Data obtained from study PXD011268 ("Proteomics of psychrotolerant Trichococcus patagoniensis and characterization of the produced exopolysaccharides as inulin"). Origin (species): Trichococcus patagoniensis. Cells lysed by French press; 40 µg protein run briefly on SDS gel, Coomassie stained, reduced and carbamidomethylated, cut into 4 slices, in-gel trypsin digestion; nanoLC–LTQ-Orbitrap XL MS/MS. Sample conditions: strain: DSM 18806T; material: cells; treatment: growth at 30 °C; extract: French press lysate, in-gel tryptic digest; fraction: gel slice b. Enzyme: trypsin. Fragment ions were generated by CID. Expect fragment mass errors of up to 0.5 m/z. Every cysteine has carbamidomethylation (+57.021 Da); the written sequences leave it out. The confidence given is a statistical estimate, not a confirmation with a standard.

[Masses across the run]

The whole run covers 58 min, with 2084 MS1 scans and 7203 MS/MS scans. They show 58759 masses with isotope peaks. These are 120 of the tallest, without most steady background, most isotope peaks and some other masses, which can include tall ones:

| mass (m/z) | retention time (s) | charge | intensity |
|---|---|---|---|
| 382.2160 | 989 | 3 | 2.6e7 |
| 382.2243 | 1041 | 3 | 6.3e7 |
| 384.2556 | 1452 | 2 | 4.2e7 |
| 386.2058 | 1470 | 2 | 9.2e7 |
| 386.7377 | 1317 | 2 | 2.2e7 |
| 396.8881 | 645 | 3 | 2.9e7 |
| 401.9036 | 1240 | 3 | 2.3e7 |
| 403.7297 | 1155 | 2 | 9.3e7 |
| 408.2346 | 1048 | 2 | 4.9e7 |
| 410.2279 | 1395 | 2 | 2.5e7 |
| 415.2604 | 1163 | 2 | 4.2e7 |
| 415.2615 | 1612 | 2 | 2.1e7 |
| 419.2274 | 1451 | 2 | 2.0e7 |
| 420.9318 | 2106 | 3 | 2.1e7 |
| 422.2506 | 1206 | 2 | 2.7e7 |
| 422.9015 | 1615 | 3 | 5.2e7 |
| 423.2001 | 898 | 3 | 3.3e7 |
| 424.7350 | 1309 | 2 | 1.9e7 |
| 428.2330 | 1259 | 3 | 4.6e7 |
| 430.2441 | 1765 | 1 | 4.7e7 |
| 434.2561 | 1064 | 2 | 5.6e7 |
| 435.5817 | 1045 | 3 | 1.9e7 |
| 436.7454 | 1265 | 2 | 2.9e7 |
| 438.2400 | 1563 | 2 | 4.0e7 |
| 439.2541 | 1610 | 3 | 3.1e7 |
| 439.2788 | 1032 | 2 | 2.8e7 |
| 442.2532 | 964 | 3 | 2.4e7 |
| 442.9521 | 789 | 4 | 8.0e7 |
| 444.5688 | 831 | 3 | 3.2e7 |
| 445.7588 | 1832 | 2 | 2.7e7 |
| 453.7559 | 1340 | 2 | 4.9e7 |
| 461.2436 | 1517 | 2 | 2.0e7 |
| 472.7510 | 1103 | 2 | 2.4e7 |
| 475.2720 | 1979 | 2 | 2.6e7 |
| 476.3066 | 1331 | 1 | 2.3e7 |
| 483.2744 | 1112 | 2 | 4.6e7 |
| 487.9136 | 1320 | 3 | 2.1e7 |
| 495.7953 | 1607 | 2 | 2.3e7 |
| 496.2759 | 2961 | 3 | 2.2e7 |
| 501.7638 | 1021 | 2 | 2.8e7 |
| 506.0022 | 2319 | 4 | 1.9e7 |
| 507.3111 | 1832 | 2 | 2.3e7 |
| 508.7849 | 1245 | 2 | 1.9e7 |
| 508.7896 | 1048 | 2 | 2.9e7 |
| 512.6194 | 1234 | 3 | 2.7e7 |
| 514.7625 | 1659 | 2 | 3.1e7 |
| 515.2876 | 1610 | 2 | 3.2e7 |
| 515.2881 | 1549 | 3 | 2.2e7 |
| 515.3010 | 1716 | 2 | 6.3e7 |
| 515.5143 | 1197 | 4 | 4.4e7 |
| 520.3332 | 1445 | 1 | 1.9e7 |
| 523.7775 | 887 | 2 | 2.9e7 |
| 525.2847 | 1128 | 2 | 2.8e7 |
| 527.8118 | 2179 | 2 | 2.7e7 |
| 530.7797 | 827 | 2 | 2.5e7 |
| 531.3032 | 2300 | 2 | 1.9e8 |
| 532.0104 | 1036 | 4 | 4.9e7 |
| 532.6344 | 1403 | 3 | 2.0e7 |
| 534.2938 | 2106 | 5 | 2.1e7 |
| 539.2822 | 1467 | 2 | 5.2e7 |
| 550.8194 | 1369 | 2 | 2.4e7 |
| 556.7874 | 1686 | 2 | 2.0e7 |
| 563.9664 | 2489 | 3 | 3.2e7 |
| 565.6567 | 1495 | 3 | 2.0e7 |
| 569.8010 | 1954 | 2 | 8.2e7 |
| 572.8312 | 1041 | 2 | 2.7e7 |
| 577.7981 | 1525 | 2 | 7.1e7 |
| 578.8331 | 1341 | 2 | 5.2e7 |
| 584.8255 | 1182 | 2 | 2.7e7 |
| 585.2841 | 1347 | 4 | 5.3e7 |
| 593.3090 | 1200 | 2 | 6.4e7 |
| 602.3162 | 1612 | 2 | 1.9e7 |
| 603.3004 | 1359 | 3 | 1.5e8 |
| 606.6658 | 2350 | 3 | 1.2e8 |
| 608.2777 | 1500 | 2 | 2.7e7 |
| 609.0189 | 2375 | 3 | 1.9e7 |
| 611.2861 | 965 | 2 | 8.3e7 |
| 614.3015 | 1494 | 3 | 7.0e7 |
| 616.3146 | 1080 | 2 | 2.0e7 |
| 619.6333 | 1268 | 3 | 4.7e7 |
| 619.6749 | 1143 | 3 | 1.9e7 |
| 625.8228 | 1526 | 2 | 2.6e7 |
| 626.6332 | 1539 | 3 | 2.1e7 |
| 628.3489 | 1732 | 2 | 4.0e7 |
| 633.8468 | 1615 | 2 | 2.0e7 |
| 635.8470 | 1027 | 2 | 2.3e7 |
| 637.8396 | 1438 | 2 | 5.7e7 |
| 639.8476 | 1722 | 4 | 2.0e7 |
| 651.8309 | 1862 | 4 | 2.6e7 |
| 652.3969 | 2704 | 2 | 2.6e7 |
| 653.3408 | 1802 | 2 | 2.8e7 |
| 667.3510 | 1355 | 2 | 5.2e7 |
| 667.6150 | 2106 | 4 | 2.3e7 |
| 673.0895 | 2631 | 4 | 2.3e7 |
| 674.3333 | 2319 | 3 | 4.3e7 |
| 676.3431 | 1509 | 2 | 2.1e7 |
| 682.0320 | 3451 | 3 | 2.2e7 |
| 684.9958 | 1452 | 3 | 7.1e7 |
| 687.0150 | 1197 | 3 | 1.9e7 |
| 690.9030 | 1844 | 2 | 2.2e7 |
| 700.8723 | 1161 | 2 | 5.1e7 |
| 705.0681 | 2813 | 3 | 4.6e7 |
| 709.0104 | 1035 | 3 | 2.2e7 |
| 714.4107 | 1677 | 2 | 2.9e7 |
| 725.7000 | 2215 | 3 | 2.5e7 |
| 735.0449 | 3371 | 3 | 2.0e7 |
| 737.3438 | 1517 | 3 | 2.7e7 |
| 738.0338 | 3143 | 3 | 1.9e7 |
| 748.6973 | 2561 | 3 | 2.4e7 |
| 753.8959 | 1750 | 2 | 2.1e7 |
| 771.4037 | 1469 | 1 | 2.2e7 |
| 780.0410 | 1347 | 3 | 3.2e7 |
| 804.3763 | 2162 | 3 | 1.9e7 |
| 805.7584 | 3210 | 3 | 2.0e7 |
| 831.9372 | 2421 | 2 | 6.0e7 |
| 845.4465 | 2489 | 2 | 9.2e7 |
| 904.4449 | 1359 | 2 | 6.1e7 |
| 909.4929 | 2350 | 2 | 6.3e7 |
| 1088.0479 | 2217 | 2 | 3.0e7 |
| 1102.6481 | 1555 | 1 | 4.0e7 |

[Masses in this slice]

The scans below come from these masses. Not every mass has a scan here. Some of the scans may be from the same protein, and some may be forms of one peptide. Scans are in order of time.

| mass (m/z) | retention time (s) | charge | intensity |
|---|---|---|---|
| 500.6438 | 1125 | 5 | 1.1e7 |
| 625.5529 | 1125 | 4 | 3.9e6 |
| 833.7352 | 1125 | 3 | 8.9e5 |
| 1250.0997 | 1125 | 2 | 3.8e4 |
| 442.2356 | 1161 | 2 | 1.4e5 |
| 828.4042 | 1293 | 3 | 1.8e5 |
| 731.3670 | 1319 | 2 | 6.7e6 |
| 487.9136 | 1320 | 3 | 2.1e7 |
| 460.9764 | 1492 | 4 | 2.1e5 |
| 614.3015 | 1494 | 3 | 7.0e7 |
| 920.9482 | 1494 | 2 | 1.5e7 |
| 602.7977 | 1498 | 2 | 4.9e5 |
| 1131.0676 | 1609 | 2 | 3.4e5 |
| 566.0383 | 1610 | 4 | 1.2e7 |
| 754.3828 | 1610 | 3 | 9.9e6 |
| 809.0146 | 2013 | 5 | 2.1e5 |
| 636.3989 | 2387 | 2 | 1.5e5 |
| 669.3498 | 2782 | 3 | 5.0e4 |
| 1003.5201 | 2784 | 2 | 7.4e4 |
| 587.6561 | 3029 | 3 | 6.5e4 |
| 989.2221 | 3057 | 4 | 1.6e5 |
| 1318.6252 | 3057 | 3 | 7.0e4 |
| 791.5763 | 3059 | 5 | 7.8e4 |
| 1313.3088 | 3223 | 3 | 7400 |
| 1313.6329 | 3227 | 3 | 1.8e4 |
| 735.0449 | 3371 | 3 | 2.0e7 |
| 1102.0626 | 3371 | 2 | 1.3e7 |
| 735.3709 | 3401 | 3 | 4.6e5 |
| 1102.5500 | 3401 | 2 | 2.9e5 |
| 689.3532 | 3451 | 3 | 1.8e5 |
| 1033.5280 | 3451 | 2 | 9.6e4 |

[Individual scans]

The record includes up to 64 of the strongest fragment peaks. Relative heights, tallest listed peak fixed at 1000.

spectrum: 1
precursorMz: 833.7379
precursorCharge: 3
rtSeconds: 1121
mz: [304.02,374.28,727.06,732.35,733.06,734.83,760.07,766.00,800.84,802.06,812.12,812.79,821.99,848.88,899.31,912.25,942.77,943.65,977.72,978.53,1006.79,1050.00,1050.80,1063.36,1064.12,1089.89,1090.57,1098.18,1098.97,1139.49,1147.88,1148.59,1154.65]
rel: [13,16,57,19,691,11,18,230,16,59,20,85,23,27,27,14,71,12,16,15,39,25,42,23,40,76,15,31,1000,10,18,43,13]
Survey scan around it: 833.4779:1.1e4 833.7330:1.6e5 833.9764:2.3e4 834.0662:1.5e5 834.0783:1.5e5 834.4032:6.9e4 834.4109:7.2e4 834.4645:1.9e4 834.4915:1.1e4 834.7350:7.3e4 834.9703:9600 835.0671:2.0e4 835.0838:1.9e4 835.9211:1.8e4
Plausible peptides:
  GM(ox)VPSGASTGEHEAIELRDGDKAR [0.90]
From: Enolase (eno, A0A2T5IN80)
Annotation: 848.88 (y15++); 899.31 (y16++); 942.77 (y17++); 1006.79 (y19++); 1050.00 (y20++); 1098.97 (y21++); 733.06 (y21+++); 766.00 (y22+++); 1063.36 (b21++)

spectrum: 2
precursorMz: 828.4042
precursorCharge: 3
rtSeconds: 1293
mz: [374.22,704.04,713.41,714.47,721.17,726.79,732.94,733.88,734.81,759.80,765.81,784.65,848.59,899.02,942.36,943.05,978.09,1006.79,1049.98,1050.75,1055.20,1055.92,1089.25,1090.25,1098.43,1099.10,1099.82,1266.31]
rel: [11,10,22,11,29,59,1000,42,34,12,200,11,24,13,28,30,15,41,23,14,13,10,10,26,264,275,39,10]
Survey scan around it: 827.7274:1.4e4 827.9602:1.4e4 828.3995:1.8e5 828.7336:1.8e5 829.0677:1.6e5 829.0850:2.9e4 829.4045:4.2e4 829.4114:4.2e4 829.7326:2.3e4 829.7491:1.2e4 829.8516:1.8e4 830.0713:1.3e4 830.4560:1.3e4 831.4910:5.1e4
Against scan 1, the neutral mass is about 16.00 Da lighter. Recurring here: that scan's y15++, y17++, y19++, y20++, y21+++ and y22+++.
Plausible peptides:
  GMVPSGASTGEHEAIELRDGDKAR [0.90]
From: Enolase (eno, A0A2T5IN80)
Annotation: 848.59 (y15++); 942.36 (y17++); 1006.79 (y19++); 1049.98 (y20++); 1098.43 (y21++); 732.94 (y21+++); 765.81 (y22+++)

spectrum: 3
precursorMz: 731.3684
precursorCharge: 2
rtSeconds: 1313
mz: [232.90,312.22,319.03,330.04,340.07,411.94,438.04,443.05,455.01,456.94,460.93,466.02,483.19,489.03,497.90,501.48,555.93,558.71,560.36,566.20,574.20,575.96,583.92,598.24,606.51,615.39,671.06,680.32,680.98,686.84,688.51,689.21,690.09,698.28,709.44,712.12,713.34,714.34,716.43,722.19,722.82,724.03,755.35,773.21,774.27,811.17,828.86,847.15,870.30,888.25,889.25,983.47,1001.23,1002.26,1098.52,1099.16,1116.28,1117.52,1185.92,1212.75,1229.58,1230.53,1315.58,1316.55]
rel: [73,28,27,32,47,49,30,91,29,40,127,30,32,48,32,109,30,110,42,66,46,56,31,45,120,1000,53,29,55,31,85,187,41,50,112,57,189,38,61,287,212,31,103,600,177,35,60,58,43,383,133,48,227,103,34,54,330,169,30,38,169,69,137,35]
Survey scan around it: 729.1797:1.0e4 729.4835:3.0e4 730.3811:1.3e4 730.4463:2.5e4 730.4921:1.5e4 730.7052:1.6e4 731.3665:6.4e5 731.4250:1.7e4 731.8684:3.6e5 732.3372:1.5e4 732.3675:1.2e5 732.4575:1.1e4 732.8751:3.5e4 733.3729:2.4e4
Plausible peptides:
  TMIDLDGTPNKEK [0.99]
From: Enolase (eno, A0A2T5IN80)
Annotation: 773.21 (y7+); 888.25 (y8+); 1001.23 (y9+); 501.48 (y9++); 1116.28 (y10+); 558.71 (y10++); 1229.58 (y11+); 232.90 (b2+); 460.93 (b4+); 574.20 (b5+); 689.21 (b6+); 847.15 (b8+); 1315.58 (b12+); 598.24 (y5-NH3+); 698.28 (y6-H2O+); 755.35 (y7-H2O+); 870.30 (y8-H2O+); 983.47 (y9-H2O+); 443.05 (b4-H2O+); 671.06 (b6-H2O+); 615.39 (y11++ or y5+); 722.19 (precursor-H2O++); 690.09 (b6+ isotope); 774.27 (y7+ isotope); 889.25 (y8+ isotope); 1002.26 (y9+ isotope); 1230.53 (y11+ isotope); 1316.55 (b12+ isotope)

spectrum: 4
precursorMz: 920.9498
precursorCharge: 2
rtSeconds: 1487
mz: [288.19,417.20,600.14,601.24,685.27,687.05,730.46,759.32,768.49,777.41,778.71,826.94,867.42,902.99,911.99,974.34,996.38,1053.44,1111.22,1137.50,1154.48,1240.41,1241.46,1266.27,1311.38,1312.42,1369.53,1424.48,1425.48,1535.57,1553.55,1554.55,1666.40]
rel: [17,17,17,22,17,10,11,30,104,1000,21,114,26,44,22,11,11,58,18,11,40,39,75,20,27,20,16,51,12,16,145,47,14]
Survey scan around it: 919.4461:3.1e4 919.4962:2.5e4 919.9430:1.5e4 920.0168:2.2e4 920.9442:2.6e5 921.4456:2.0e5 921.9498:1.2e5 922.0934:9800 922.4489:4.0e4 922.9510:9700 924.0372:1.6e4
Plausible peptides:
  GMVPSGASTGEHEAIELR [0.99]
From: Enolase (eno, A0A2T5IN80)
Annotation: 417.20 (y3+); 601.24 (y5+); 867.42 (y7+); 996.38 (y8+); 1053.44 (y9+); 1154.48 (y10+); 1241.46 (y11+); 826.94 (y16++); 600.14 (b7+); 974.34 (b11+); 1240.41 (b13+); 1311.38 (b14+); 1424.48 (b15+); 768.49 (y15-H2O++ or b16-H2O++); 777.41 (y15++ or b16++); 1553.55 (y15+ or b16+); 911.99 (precursor-H2O++); 1312.42 (b14+ isotope); 1425.48 (b15+ isotope)

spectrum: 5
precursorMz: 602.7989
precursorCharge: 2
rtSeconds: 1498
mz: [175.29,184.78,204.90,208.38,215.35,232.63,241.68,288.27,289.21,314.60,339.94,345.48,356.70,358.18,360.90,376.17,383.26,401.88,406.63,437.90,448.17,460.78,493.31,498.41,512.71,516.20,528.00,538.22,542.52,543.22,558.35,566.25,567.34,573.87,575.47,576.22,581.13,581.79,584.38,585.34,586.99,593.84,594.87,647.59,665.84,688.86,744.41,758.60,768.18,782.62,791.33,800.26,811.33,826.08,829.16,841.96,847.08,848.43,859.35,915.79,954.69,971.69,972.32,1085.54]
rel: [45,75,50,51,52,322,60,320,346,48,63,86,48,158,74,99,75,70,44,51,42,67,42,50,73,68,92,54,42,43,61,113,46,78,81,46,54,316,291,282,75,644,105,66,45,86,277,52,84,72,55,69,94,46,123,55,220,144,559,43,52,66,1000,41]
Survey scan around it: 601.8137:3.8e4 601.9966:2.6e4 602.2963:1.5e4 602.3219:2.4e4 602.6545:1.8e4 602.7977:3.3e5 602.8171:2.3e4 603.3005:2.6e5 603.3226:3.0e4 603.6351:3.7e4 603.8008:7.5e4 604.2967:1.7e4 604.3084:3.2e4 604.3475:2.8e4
Compared with scan 3, the neutral mass is about 257.14 Da lighter. Shared peaks include that scan's b2+, b6+ and b8+. Shifted by that mass: that scan's y7+ to 516.20 (y5+ here), y9+ to 744.41 (y7+ here), y10+ to 859.35 (y8+ here), y11+ to 972.32 (y9+ here).
Plausible peptides:
  TMIDLDGTPNK [0.99]
From: Enolase (eno, A0A2T5IN80)
Annotation: 358.18 (y3+); 516.20 (y5+); 744.41 (y7+); 859.35 (y8+); 972.32 (y9+); 232.63 (b2+); 688.86 (b6+); 847.08 (b8+); 339.94 (y3-H2O+); 829.16 (b8-H2O+); 204.90 (a2+); 593.84 (precursor-H2O++)

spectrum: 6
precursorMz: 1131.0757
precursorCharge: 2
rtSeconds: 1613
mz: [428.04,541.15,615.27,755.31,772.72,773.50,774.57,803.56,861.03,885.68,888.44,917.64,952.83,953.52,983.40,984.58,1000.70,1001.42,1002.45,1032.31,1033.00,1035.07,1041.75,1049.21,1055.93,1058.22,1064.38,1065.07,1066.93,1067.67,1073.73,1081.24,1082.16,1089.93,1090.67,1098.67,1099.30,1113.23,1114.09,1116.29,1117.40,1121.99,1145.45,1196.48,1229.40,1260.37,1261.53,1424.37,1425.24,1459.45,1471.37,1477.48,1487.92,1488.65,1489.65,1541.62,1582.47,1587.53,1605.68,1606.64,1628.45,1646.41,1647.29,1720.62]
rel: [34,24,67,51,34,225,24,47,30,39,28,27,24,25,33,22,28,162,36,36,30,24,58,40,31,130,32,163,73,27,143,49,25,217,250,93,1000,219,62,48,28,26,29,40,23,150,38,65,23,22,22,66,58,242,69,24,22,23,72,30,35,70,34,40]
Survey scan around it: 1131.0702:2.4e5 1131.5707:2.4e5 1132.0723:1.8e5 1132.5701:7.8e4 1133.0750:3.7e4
Compared with scan 3, this peptide measures about 799.41 Da heavier. Recurring here: that scan's y8+, y9+, y10+ and y11+. Moved by the same mass: that scan's b2+ to 1032.31 (b9+ here), b4+ to 1260.37 (b11+ here), b6+ to 1488.65 (b13+ here).
Plausible peptides:
  DQLAIDKTM(ox)IDLDGTPNKEK [0.99]
From: Enolase (eno, A0A2T5IN80)
Annotation: 615.27 (y5+); 888.44 (y8+); 1001.42 (y9+); 1116.29 (y10+); 1229.40 (y11+); 1477.48 (y13+); 1605.68 (y14+); 1720.62 (y15+); 861.03 (y15++); 952.83 (y17++); 1073.73 (y19++); 428.04 (b4+); 541.15 (b5+); 1032.31 (b9+); 1145.45 (b10+); 1260.37 (b11+); 1488.65 (b13+); 1058.22 (b19++); 755.31 (y7-H2O+); 983.40 (y9-H2O+); 1099.30 (y10-NH3+); 1459.45 (y13-H2O+); 1587.53 (y14-H2O+); 773.50 (y7+ or b14++); 1121.99 (precursor-H2O++); 984.58 (y9-H2O+ isotope); 1002.45 (y9+ isotope); 1117.40 (y10+ isotope); 1261.53 (b11+ isotope); 1489.65 (b13+ isotope); 1606.64 (y14+ isotope)

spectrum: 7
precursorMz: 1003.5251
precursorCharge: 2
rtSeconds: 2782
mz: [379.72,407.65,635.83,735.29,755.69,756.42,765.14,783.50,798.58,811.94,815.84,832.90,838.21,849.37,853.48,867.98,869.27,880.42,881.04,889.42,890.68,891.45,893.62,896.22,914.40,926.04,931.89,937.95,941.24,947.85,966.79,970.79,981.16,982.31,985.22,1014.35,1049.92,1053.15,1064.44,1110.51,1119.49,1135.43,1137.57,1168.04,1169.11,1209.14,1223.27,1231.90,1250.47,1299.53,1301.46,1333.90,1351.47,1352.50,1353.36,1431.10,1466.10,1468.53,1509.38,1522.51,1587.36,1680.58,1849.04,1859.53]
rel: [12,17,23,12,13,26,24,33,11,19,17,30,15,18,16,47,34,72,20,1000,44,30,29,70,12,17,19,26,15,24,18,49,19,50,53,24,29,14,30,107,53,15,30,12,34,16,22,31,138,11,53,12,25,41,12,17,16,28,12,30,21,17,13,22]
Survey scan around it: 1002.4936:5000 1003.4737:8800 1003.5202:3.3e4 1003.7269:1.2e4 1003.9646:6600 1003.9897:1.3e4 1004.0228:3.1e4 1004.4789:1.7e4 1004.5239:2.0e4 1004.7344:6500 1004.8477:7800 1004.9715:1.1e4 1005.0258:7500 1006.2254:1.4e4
Plausible peptides:
  IDPGTGLELQLITDTEYK [0.99]
From: Uncharacterized protein (C8U37_102147, A0A2T5IQE3)
Annotation: 869.27 (y7+); 982.31 (y8+); 1110.51 (y9+); 1352.50 (y11+); 1522.51 (y13+); 889.42 (y16++); 896.22 (b9+); 1137.57 (b11+); 1250.47 (b12+); 1351.47 (b13+); 880.42 (y16-H2O++); 937.95 (y17-H2O++); 765.14 (b8-H2O+); 1119.49 (b11-H2O+); 1353.36 (y11+ isotope)

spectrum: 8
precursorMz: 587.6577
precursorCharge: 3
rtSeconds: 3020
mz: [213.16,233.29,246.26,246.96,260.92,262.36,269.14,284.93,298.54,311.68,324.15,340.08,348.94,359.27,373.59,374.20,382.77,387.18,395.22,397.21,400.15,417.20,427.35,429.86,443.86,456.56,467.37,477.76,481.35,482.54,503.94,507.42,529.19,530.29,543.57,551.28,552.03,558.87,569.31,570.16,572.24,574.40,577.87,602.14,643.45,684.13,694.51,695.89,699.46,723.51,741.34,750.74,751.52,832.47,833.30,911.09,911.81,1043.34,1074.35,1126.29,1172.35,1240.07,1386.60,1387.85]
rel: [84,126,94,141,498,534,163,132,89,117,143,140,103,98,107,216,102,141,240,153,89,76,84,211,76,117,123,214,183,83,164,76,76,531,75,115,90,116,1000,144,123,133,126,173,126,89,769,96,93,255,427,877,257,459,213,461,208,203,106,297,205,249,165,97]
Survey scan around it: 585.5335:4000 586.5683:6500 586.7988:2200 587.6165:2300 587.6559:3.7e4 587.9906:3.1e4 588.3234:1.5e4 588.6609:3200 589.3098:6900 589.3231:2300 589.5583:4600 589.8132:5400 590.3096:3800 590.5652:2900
Plausible peptides:
  PYITDILAREVLDSR [0.99]
From: Enolase (eno, A0A2T5IN80)
Annotation: 530.29 (y9++); 694.51 (y12++); 832.47 (y14++); 260.92 (b2+); 374.20 (b3+); 443.86 (b8++); 1043.34 (b9+); 1172.35 (b10+); 741.34 (b13-H2O++); 572.24 (b5-H2O+ or y5-NH3+); 750.74 (y13++ or b13++)

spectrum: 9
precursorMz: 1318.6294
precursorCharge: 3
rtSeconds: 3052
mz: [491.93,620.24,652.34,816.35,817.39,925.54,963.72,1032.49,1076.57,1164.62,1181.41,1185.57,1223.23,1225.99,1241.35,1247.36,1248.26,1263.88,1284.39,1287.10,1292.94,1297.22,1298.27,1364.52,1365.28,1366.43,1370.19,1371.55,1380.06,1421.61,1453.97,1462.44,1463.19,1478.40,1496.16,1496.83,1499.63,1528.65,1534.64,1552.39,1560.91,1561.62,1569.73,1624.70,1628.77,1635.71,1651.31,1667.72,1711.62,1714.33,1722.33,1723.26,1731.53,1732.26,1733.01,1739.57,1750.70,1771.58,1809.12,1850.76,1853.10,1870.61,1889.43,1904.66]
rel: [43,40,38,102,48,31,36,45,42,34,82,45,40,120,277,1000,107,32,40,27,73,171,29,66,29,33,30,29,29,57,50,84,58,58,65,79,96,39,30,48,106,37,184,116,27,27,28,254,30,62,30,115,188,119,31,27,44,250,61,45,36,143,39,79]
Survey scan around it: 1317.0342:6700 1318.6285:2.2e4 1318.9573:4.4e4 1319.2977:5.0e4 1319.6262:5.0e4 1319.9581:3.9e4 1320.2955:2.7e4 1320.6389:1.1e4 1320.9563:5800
Plausible peptides:
  TLPTPMMNIINGGSHADNSIDFQEFM(ox)IM(ox)PVGAPTFK [0.99]
From: Enolase (eno, A0A2T5IN80)
Annotation: 620.24 (y6+); 816.35 (y8+); 1076.57 (y10+); 1499.63 (y13+); 1364.52 (y25++); 1421.61 (y26++); 1478.40 (y27++); 1534.64 (y28++); 1181.41 (y32+++); 1870.61 (y34++); 1247.36 (y34+++); 1635.71 (b16+); 1750.70 (b17+); 1366.43 (b25++); 1496.16 (b27++); 1569.73 (b28++); 1667.72 (b30++); 1731.53 (b32++); 1904.66 (b35++); 1241.35 (y34-H2O+++); 1560.91 (b28-H2O++); 1771.58 (y32++ or b33-H2O++); 817.39 (y8+ isotope)

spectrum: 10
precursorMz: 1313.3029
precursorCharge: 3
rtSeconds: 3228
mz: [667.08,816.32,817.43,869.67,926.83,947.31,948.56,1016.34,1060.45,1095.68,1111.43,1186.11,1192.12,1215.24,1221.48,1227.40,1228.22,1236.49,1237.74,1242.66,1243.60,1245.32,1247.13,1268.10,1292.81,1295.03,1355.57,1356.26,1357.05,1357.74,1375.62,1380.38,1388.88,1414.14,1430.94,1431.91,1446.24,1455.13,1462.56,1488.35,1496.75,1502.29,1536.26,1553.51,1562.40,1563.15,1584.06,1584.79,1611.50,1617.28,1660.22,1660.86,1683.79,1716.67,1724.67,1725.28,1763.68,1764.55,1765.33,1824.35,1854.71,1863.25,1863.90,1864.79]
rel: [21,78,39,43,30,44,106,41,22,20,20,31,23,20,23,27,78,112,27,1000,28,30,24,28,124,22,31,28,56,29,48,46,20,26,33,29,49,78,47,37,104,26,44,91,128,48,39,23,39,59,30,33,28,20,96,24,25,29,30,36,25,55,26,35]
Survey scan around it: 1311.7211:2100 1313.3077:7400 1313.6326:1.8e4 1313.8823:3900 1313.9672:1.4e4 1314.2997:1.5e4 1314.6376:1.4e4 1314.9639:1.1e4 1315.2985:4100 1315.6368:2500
Plausible peptides:
  TLPTPMMNIINGGSHADNSIDFQEFM(ox)IMPVGAPTFK [0.65]
  TLPTPMMNIINGGSHADNSIDFQEFMIM(ox)PVGAPTFK [0.20]
Too few site-determining ions to place the modification firmly.
From: Enolase (eno, A0A2T5IN80)
Annotation for the leading candidate: 816.32 (y8+); 1060.45 (y10+); 1864.79 (b18+); 1228.22 (b23++); 1292.81 (b24++); 1553.51 (b28-NH3++); 817.43 (y8+ isotope)

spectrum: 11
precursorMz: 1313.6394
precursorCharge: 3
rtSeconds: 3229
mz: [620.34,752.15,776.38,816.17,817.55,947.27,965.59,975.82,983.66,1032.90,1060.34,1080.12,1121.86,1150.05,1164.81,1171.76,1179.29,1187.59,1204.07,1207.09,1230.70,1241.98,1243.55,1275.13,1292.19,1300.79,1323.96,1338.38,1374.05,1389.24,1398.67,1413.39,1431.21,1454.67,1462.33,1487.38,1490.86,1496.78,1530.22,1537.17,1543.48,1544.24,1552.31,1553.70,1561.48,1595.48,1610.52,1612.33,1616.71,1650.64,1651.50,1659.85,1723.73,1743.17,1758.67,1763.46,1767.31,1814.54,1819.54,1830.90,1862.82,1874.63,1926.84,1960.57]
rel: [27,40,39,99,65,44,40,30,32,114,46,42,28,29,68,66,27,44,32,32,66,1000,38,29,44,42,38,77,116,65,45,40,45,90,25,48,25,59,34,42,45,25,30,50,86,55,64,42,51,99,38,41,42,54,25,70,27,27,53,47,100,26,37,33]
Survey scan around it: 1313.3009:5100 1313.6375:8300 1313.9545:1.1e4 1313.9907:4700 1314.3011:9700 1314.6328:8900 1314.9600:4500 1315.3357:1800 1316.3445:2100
Plausible peptides:
  TLPTPMM(ox)NIINGGSHADNSIDFQEFMIMPVGAPTFK selected as M+1 [0.45]
  TLPTPM(ox)MNIINGGSHADNSIDFQEFMIMPVGAPTFK selected as M+1 [0.40]
Too few site-determining ions to place the modification firmly.
From: Enolase (eno, A0A2T5IN80)
Annotation for the leading candidate: 816.17 (y8+); 947.27 (y9+); 1060.34 (y10+); 1595.48 (y14+); 1179.29 (y21++); 1862.82 (y34++); 1241.98 (y34+++); 1171.76 (b22++); 1374.05 (b25++); 1561.48 (b28++); 1723.73 (b32++); 1650.64 (b30-H2O++)

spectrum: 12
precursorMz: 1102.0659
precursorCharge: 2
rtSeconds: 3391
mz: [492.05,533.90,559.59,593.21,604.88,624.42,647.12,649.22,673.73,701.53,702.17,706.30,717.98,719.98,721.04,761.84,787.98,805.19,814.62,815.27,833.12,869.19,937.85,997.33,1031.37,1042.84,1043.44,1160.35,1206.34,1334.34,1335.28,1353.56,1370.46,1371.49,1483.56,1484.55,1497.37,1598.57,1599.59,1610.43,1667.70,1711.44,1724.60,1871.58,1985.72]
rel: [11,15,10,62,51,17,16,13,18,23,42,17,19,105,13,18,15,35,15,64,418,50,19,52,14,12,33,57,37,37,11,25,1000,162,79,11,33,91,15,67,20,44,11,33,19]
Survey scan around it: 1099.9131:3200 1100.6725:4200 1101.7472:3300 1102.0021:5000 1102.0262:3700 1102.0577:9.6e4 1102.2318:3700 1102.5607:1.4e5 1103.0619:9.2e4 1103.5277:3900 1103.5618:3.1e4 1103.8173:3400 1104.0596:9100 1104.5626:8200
Plausible peptides:
  AAADYLDIPLYQYLGGFNAK [0.99]
From: Enolase (eno, A0A2T5IN80)
Annotation: 593.21 (y6+); 869.19 (y8+); 997.33 (y9+); 1160.35 (y10+); 1370.46 (y12+); 1483.56 (y13+); 1598.57 (y14+); 1711.44 (y15+); 604.88 (b6+); 719.98 (b7+); 833.12 (b8+); 1043.44 (b10+); 1206.34 (b11+); 1334.34 (b12+); 1497.37 (b13+); 1610.43 (b14+); 1724.60 (b16+); 1871.58 (b17+); 1985.72 (b18+); 1353.56 (y12-NH3+); 702.17 (b7-H2O+); 815.27 (b8-H2O+); 805.19 (a8+); 721.04 (b7+ isotope); 1335.28 (b12+ isotope); 1371.49 (y12+ isotope); 1484.55 (y13+ isotope); 1599.59 (y14+ isotope)

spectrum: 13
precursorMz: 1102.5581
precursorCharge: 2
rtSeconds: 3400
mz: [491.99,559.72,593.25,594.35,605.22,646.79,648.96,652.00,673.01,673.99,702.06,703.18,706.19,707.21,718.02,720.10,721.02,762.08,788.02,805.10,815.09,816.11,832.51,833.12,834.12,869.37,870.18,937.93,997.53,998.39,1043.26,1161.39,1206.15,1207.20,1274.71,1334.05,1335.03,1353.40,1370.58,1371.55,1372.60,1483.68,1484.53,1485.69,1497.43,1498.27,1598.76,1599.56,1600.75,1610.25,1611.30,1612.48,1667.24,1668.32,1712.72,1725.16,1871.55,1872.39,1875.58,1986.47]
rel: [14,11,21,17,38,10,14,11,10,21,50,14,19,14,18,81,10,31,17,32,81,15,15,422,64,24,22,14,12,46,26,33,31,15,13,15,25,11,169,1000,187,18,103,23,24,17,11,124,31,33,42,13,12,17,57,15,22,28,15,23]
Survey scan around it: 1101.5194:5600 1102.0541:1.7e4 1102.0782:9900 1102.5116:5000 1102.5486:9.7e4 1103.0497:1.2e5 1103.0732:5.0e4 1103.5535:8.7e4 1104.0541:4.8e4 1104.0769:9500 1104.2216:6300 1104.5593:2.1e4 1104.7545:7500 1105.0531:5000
Compared with scan 12, the neutral mass is about 0.98 Da heavier. The peaks in common include that scan's b6+, b7+, b8+, b10+, b13+ and b17+.
Plausible peptides:
  AAADYLDIPLYQYLGGFN(deam)AK [0.85]
  AAADYLDIPLYQ(deam)YLGGFNAK [0.05]
Too few site-determining ions to place the modification firmly.
From: Enolase (eno, A0A2T5IN80)
Annotation for the leading candidate: 998.39 (y9+); 1161.39 (y10+); 1371.55 (y12+); 1484.53 (y13+); 1599.56 (y14+); 1712.72 (y15+); 605.22 (b6+); 720.10 (b7+); 833.12 (b8+); 1043.26 (b10+); 1497.43 (b13+); 1871.55 (b17+); 702.06 (b7-H2O+); 815.09 (b8-H2O+); 805.10 (a8+); 703.18 (b7-H2O+ isotope); 721.02 (b7+ isotope); 816.11 (b8-H2O+ isotope); 834.12 (b8+ isotope); 1372.60 (y12+ isotope); 1485.69 (y13+ isotope); 1498.27 (b13+ isotope); 1600.75 (y14+ isotope); 1872.39 (b17+ isotope)

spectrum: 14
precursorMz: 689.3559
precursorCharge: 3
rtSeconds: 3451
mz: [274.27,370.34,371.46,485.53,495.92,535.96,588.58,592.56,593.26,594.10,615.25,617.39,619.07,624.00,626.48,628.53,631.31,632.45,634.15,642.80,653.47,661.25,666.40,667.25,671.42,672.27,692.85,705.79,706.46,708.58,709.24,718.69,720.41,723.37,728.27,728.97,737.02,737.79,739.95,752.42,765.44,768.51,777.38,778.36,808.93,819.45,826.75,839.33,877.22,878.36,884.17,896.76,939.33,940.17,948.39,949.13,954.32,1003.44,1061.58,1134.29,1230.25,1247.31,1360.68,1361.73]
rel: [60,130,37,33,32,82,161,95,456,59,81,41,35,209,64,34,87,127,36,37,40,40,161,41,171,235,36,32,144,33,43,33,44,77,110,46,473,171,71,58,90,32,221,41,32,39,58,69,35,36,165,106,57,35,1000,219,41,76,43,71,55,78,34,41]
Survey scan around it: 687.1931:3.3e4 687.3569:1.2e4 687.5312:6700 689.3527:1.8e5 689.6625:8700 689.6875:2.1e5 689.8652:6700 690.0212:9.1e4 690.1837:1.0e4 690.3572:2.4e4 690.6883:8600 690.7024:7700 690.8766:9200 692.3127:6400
Plausible peptides:
  AVENVNDIIADAILGFDVR + a sodium ion in place of a proton (+21.982 Da) (site open) [0.90]
From: Enolase (eno, A0A2T5IN80)
Annotation: 535.96 (y4+); 593.26 (y5+); 706.46 (y6+); 819.45 (y7+); 720.41 (y13++); 777.38 (y14++); 826.75 (y15++); 884.17 (y16++); 948.39 (y17++); 877.22 (b8+); 1061.58 (b10+); 588.58 (b11++); 624.00 (b12++); 1360.68 (b13+); 737.02 (b14++); 839.33 (b16++); 896.76 (b17++); 615.25 (b12-H2O++); 728.27 (b14-H2O++); 672.27 (b13-H2O++ or b13-NH3++); 594.10 (y5+ isotope)

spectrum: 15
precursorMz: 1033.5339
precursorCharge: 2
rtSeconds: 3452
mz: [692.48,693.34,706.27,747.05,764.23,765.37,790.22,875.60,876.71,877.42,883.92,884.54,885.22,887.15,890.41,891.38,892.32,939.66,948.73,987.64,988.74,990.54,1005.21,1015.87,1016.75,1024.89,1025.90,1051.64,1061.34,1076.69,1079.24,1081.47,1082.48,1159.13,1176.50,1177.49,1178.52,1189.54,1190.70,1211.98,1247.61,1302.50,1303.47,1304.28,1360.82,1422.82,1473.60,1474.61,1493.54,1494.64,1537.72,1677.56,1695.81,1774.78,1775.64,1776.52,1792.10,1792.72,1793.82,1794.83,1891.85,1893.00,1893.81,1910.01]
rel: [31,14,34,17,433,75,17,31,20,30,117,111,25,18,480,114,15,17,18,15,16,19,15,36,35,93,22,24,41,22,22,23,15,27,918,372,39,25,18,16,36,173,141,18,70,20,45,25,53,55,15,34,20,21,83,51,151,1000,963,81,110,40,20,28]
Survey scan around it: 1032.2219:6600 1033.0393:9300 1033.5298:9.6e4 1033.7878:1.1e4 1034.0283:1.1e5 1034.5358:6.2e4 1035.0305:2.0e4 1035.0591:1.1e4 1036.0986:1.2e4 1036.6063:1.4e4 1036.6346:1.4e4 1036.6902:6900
The same neutral mass as scan 14, in a different charge state and at about the same time. A modification may sit on another residue here, which would move the fragments between the two sites. Shared peaks include scan 14's b8+, b10+, b13+ and y6+.
Plausible peptides:
  AVENVNDIIADAILGFDVR plus a sodium ion in place of a proton (+21.982 Da), site not determined [0.90]
From: Enolase (eno, A0A2T5IN80)
Annotation: 706.27 (y6+); 890.41 (y8+); 1189.54 (y11+); 1302.50 (y12+); 764.23 (b7+); 877.42 (b8+); 1061.34 (b10+); 1176.50 (b11+); 1247.61 (b12+); 1360.82 (b13+); 1473.60 (b14+); 1677.56 (b16+); 1792.72 (b17+); 1891.85 (b18+); 1774.78 (b17-H2O+); 1775.64 (b17-NH3+); 765.37 (b7+ isotope); 891.38 (y8+ isotope); 1177.49 (b11+ isotope); 1190.70 (y11+ isotope); 1303.47 (y12+ isotope); 1474.61 (b14+ isotope); 1776.52 (b17-NH3+ isotope); 1793.82 (b17+ isotope); 1893.00 (b18+ isotope)

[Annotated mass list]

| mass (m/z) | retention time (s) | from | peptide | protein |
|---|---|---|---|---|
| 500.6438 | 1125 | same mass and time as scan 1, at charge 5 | GM(ox)VPSGASTGEHEAIELRDGDKAR | eno |
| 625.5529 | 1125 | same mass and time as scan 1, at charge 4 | GM(ox)VPSGASTGEHEAIELRDGDKAR | eno |
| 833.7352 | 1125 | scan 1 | GM(ox)VPSGASTGEHEAIELRDGDKAR | eno |
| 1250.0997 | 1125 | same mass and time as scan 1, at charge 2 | GM(ox)VPSGASTGEHEAIELRDGDKAR | eno |
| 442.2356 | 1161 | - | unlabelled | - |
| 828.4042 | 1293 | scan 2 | GMVPSGASTGEHEAIELRDGDKAR | eno |
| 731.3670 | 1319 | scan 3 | TMIDLDGTPNKEK | eno |
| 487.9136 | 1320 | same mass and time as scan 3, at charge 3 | TMIDLDGTPNKEK | eno |
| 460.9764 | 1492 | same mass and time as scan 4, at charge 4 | GMVPSGASTGEHEAIELR | eno |
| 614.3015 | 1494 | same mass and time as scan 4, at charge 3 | GMVPSGASTGEHEAIELR | eno |
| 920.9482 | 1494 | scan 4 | GMVPSGASTGEHEAIELR | eno |
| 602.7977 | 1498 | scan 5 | TMIDLDGTPNK | eno |
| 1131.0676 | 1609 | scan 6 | DQLAIDKTM(ox)IDLDGTPNKEK | eno |
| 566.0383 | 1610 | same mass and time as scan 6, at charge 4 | DQLAIDKTM(ox)IDLDGTPNKEK | eno |
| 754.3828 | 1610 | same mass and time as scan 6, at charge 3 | DQLAIDKTM(ox)IDLDGTPNKEK | eno |
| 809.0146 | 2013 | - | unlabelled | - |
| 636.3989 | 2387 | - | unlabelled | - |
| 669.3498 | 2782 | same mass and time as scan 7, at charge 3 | IDPGTGLELQLITDTEYK | Uncharacterized protein (A0A2T5IQE3) |
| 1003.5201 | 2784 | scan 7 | IDPGTGLELQLITDTEYK | Uncharacterized protein (A0A2T5IQE3) |
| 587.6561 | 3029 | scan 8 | PYITDILAREVLDSR | eno |
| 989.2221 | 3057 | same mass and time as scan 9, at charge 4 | TLPTPMMNIINGGSHADNSIDFQEFM(ox)IM(ox)PVGAPTFK | eno |
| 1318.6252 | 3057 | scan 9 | TLPTPMMNIINGGSHADNSIDFQEFM(ox)IM(ox)PVGAPTFK | eno |
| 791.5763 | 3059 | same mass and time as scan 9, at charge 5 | TLPTPMMNIINGGSHADNSIDFQEFM(ox)IM(ox)PVGAPTFK | eno |
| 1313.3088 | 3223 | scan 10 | TLPTPMMNIINGGSHADNSIDFQEFM(ox)IMPVGAPTFK (site uncertain) | eno |
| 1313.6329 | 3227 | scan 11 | TLPTPMM(ox)NIINGGSHADNSIDFQEFMIMPVGAPTFK selected as M+1 (site uncertain) | eno |
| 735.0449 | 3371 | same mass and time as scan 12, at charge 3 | AAADYLDIPLYQYLGGFNAK | eno |
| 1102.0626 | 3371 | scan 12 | AAADYLDIPLYQYLGGFNAK | eno |
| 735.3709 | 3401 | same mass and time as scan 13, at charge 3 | AAADYLDIPLYQYLGGFN(deam)AK (site uncertain) | eno |
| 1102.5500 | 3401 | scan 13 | AAADYLDIPLYQYLGGFN(deam)AK (site uncertain) | eno |
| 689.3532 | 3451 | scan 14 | AVENVNDIIADAILGFDVR + a sodium ion in place of a proton (+21.982 Da) (site open) | eno |
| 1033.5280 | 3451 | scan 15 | AVENVNDIIADAILGFDVR and a sodium ion in place of a proton (+21.982 Da), position not fixed by the fragments | eno |

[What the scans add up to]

- Scans 1, 2, 3, 4, 5, 6, 8, 9, 10, 11, 12, 13, 14 and 15: 9 peptides of Enolase (eno, A0A2T5IN80). These scans cover residues 2-16, 35-58, 67-105 and 121-176 of its 432 residues.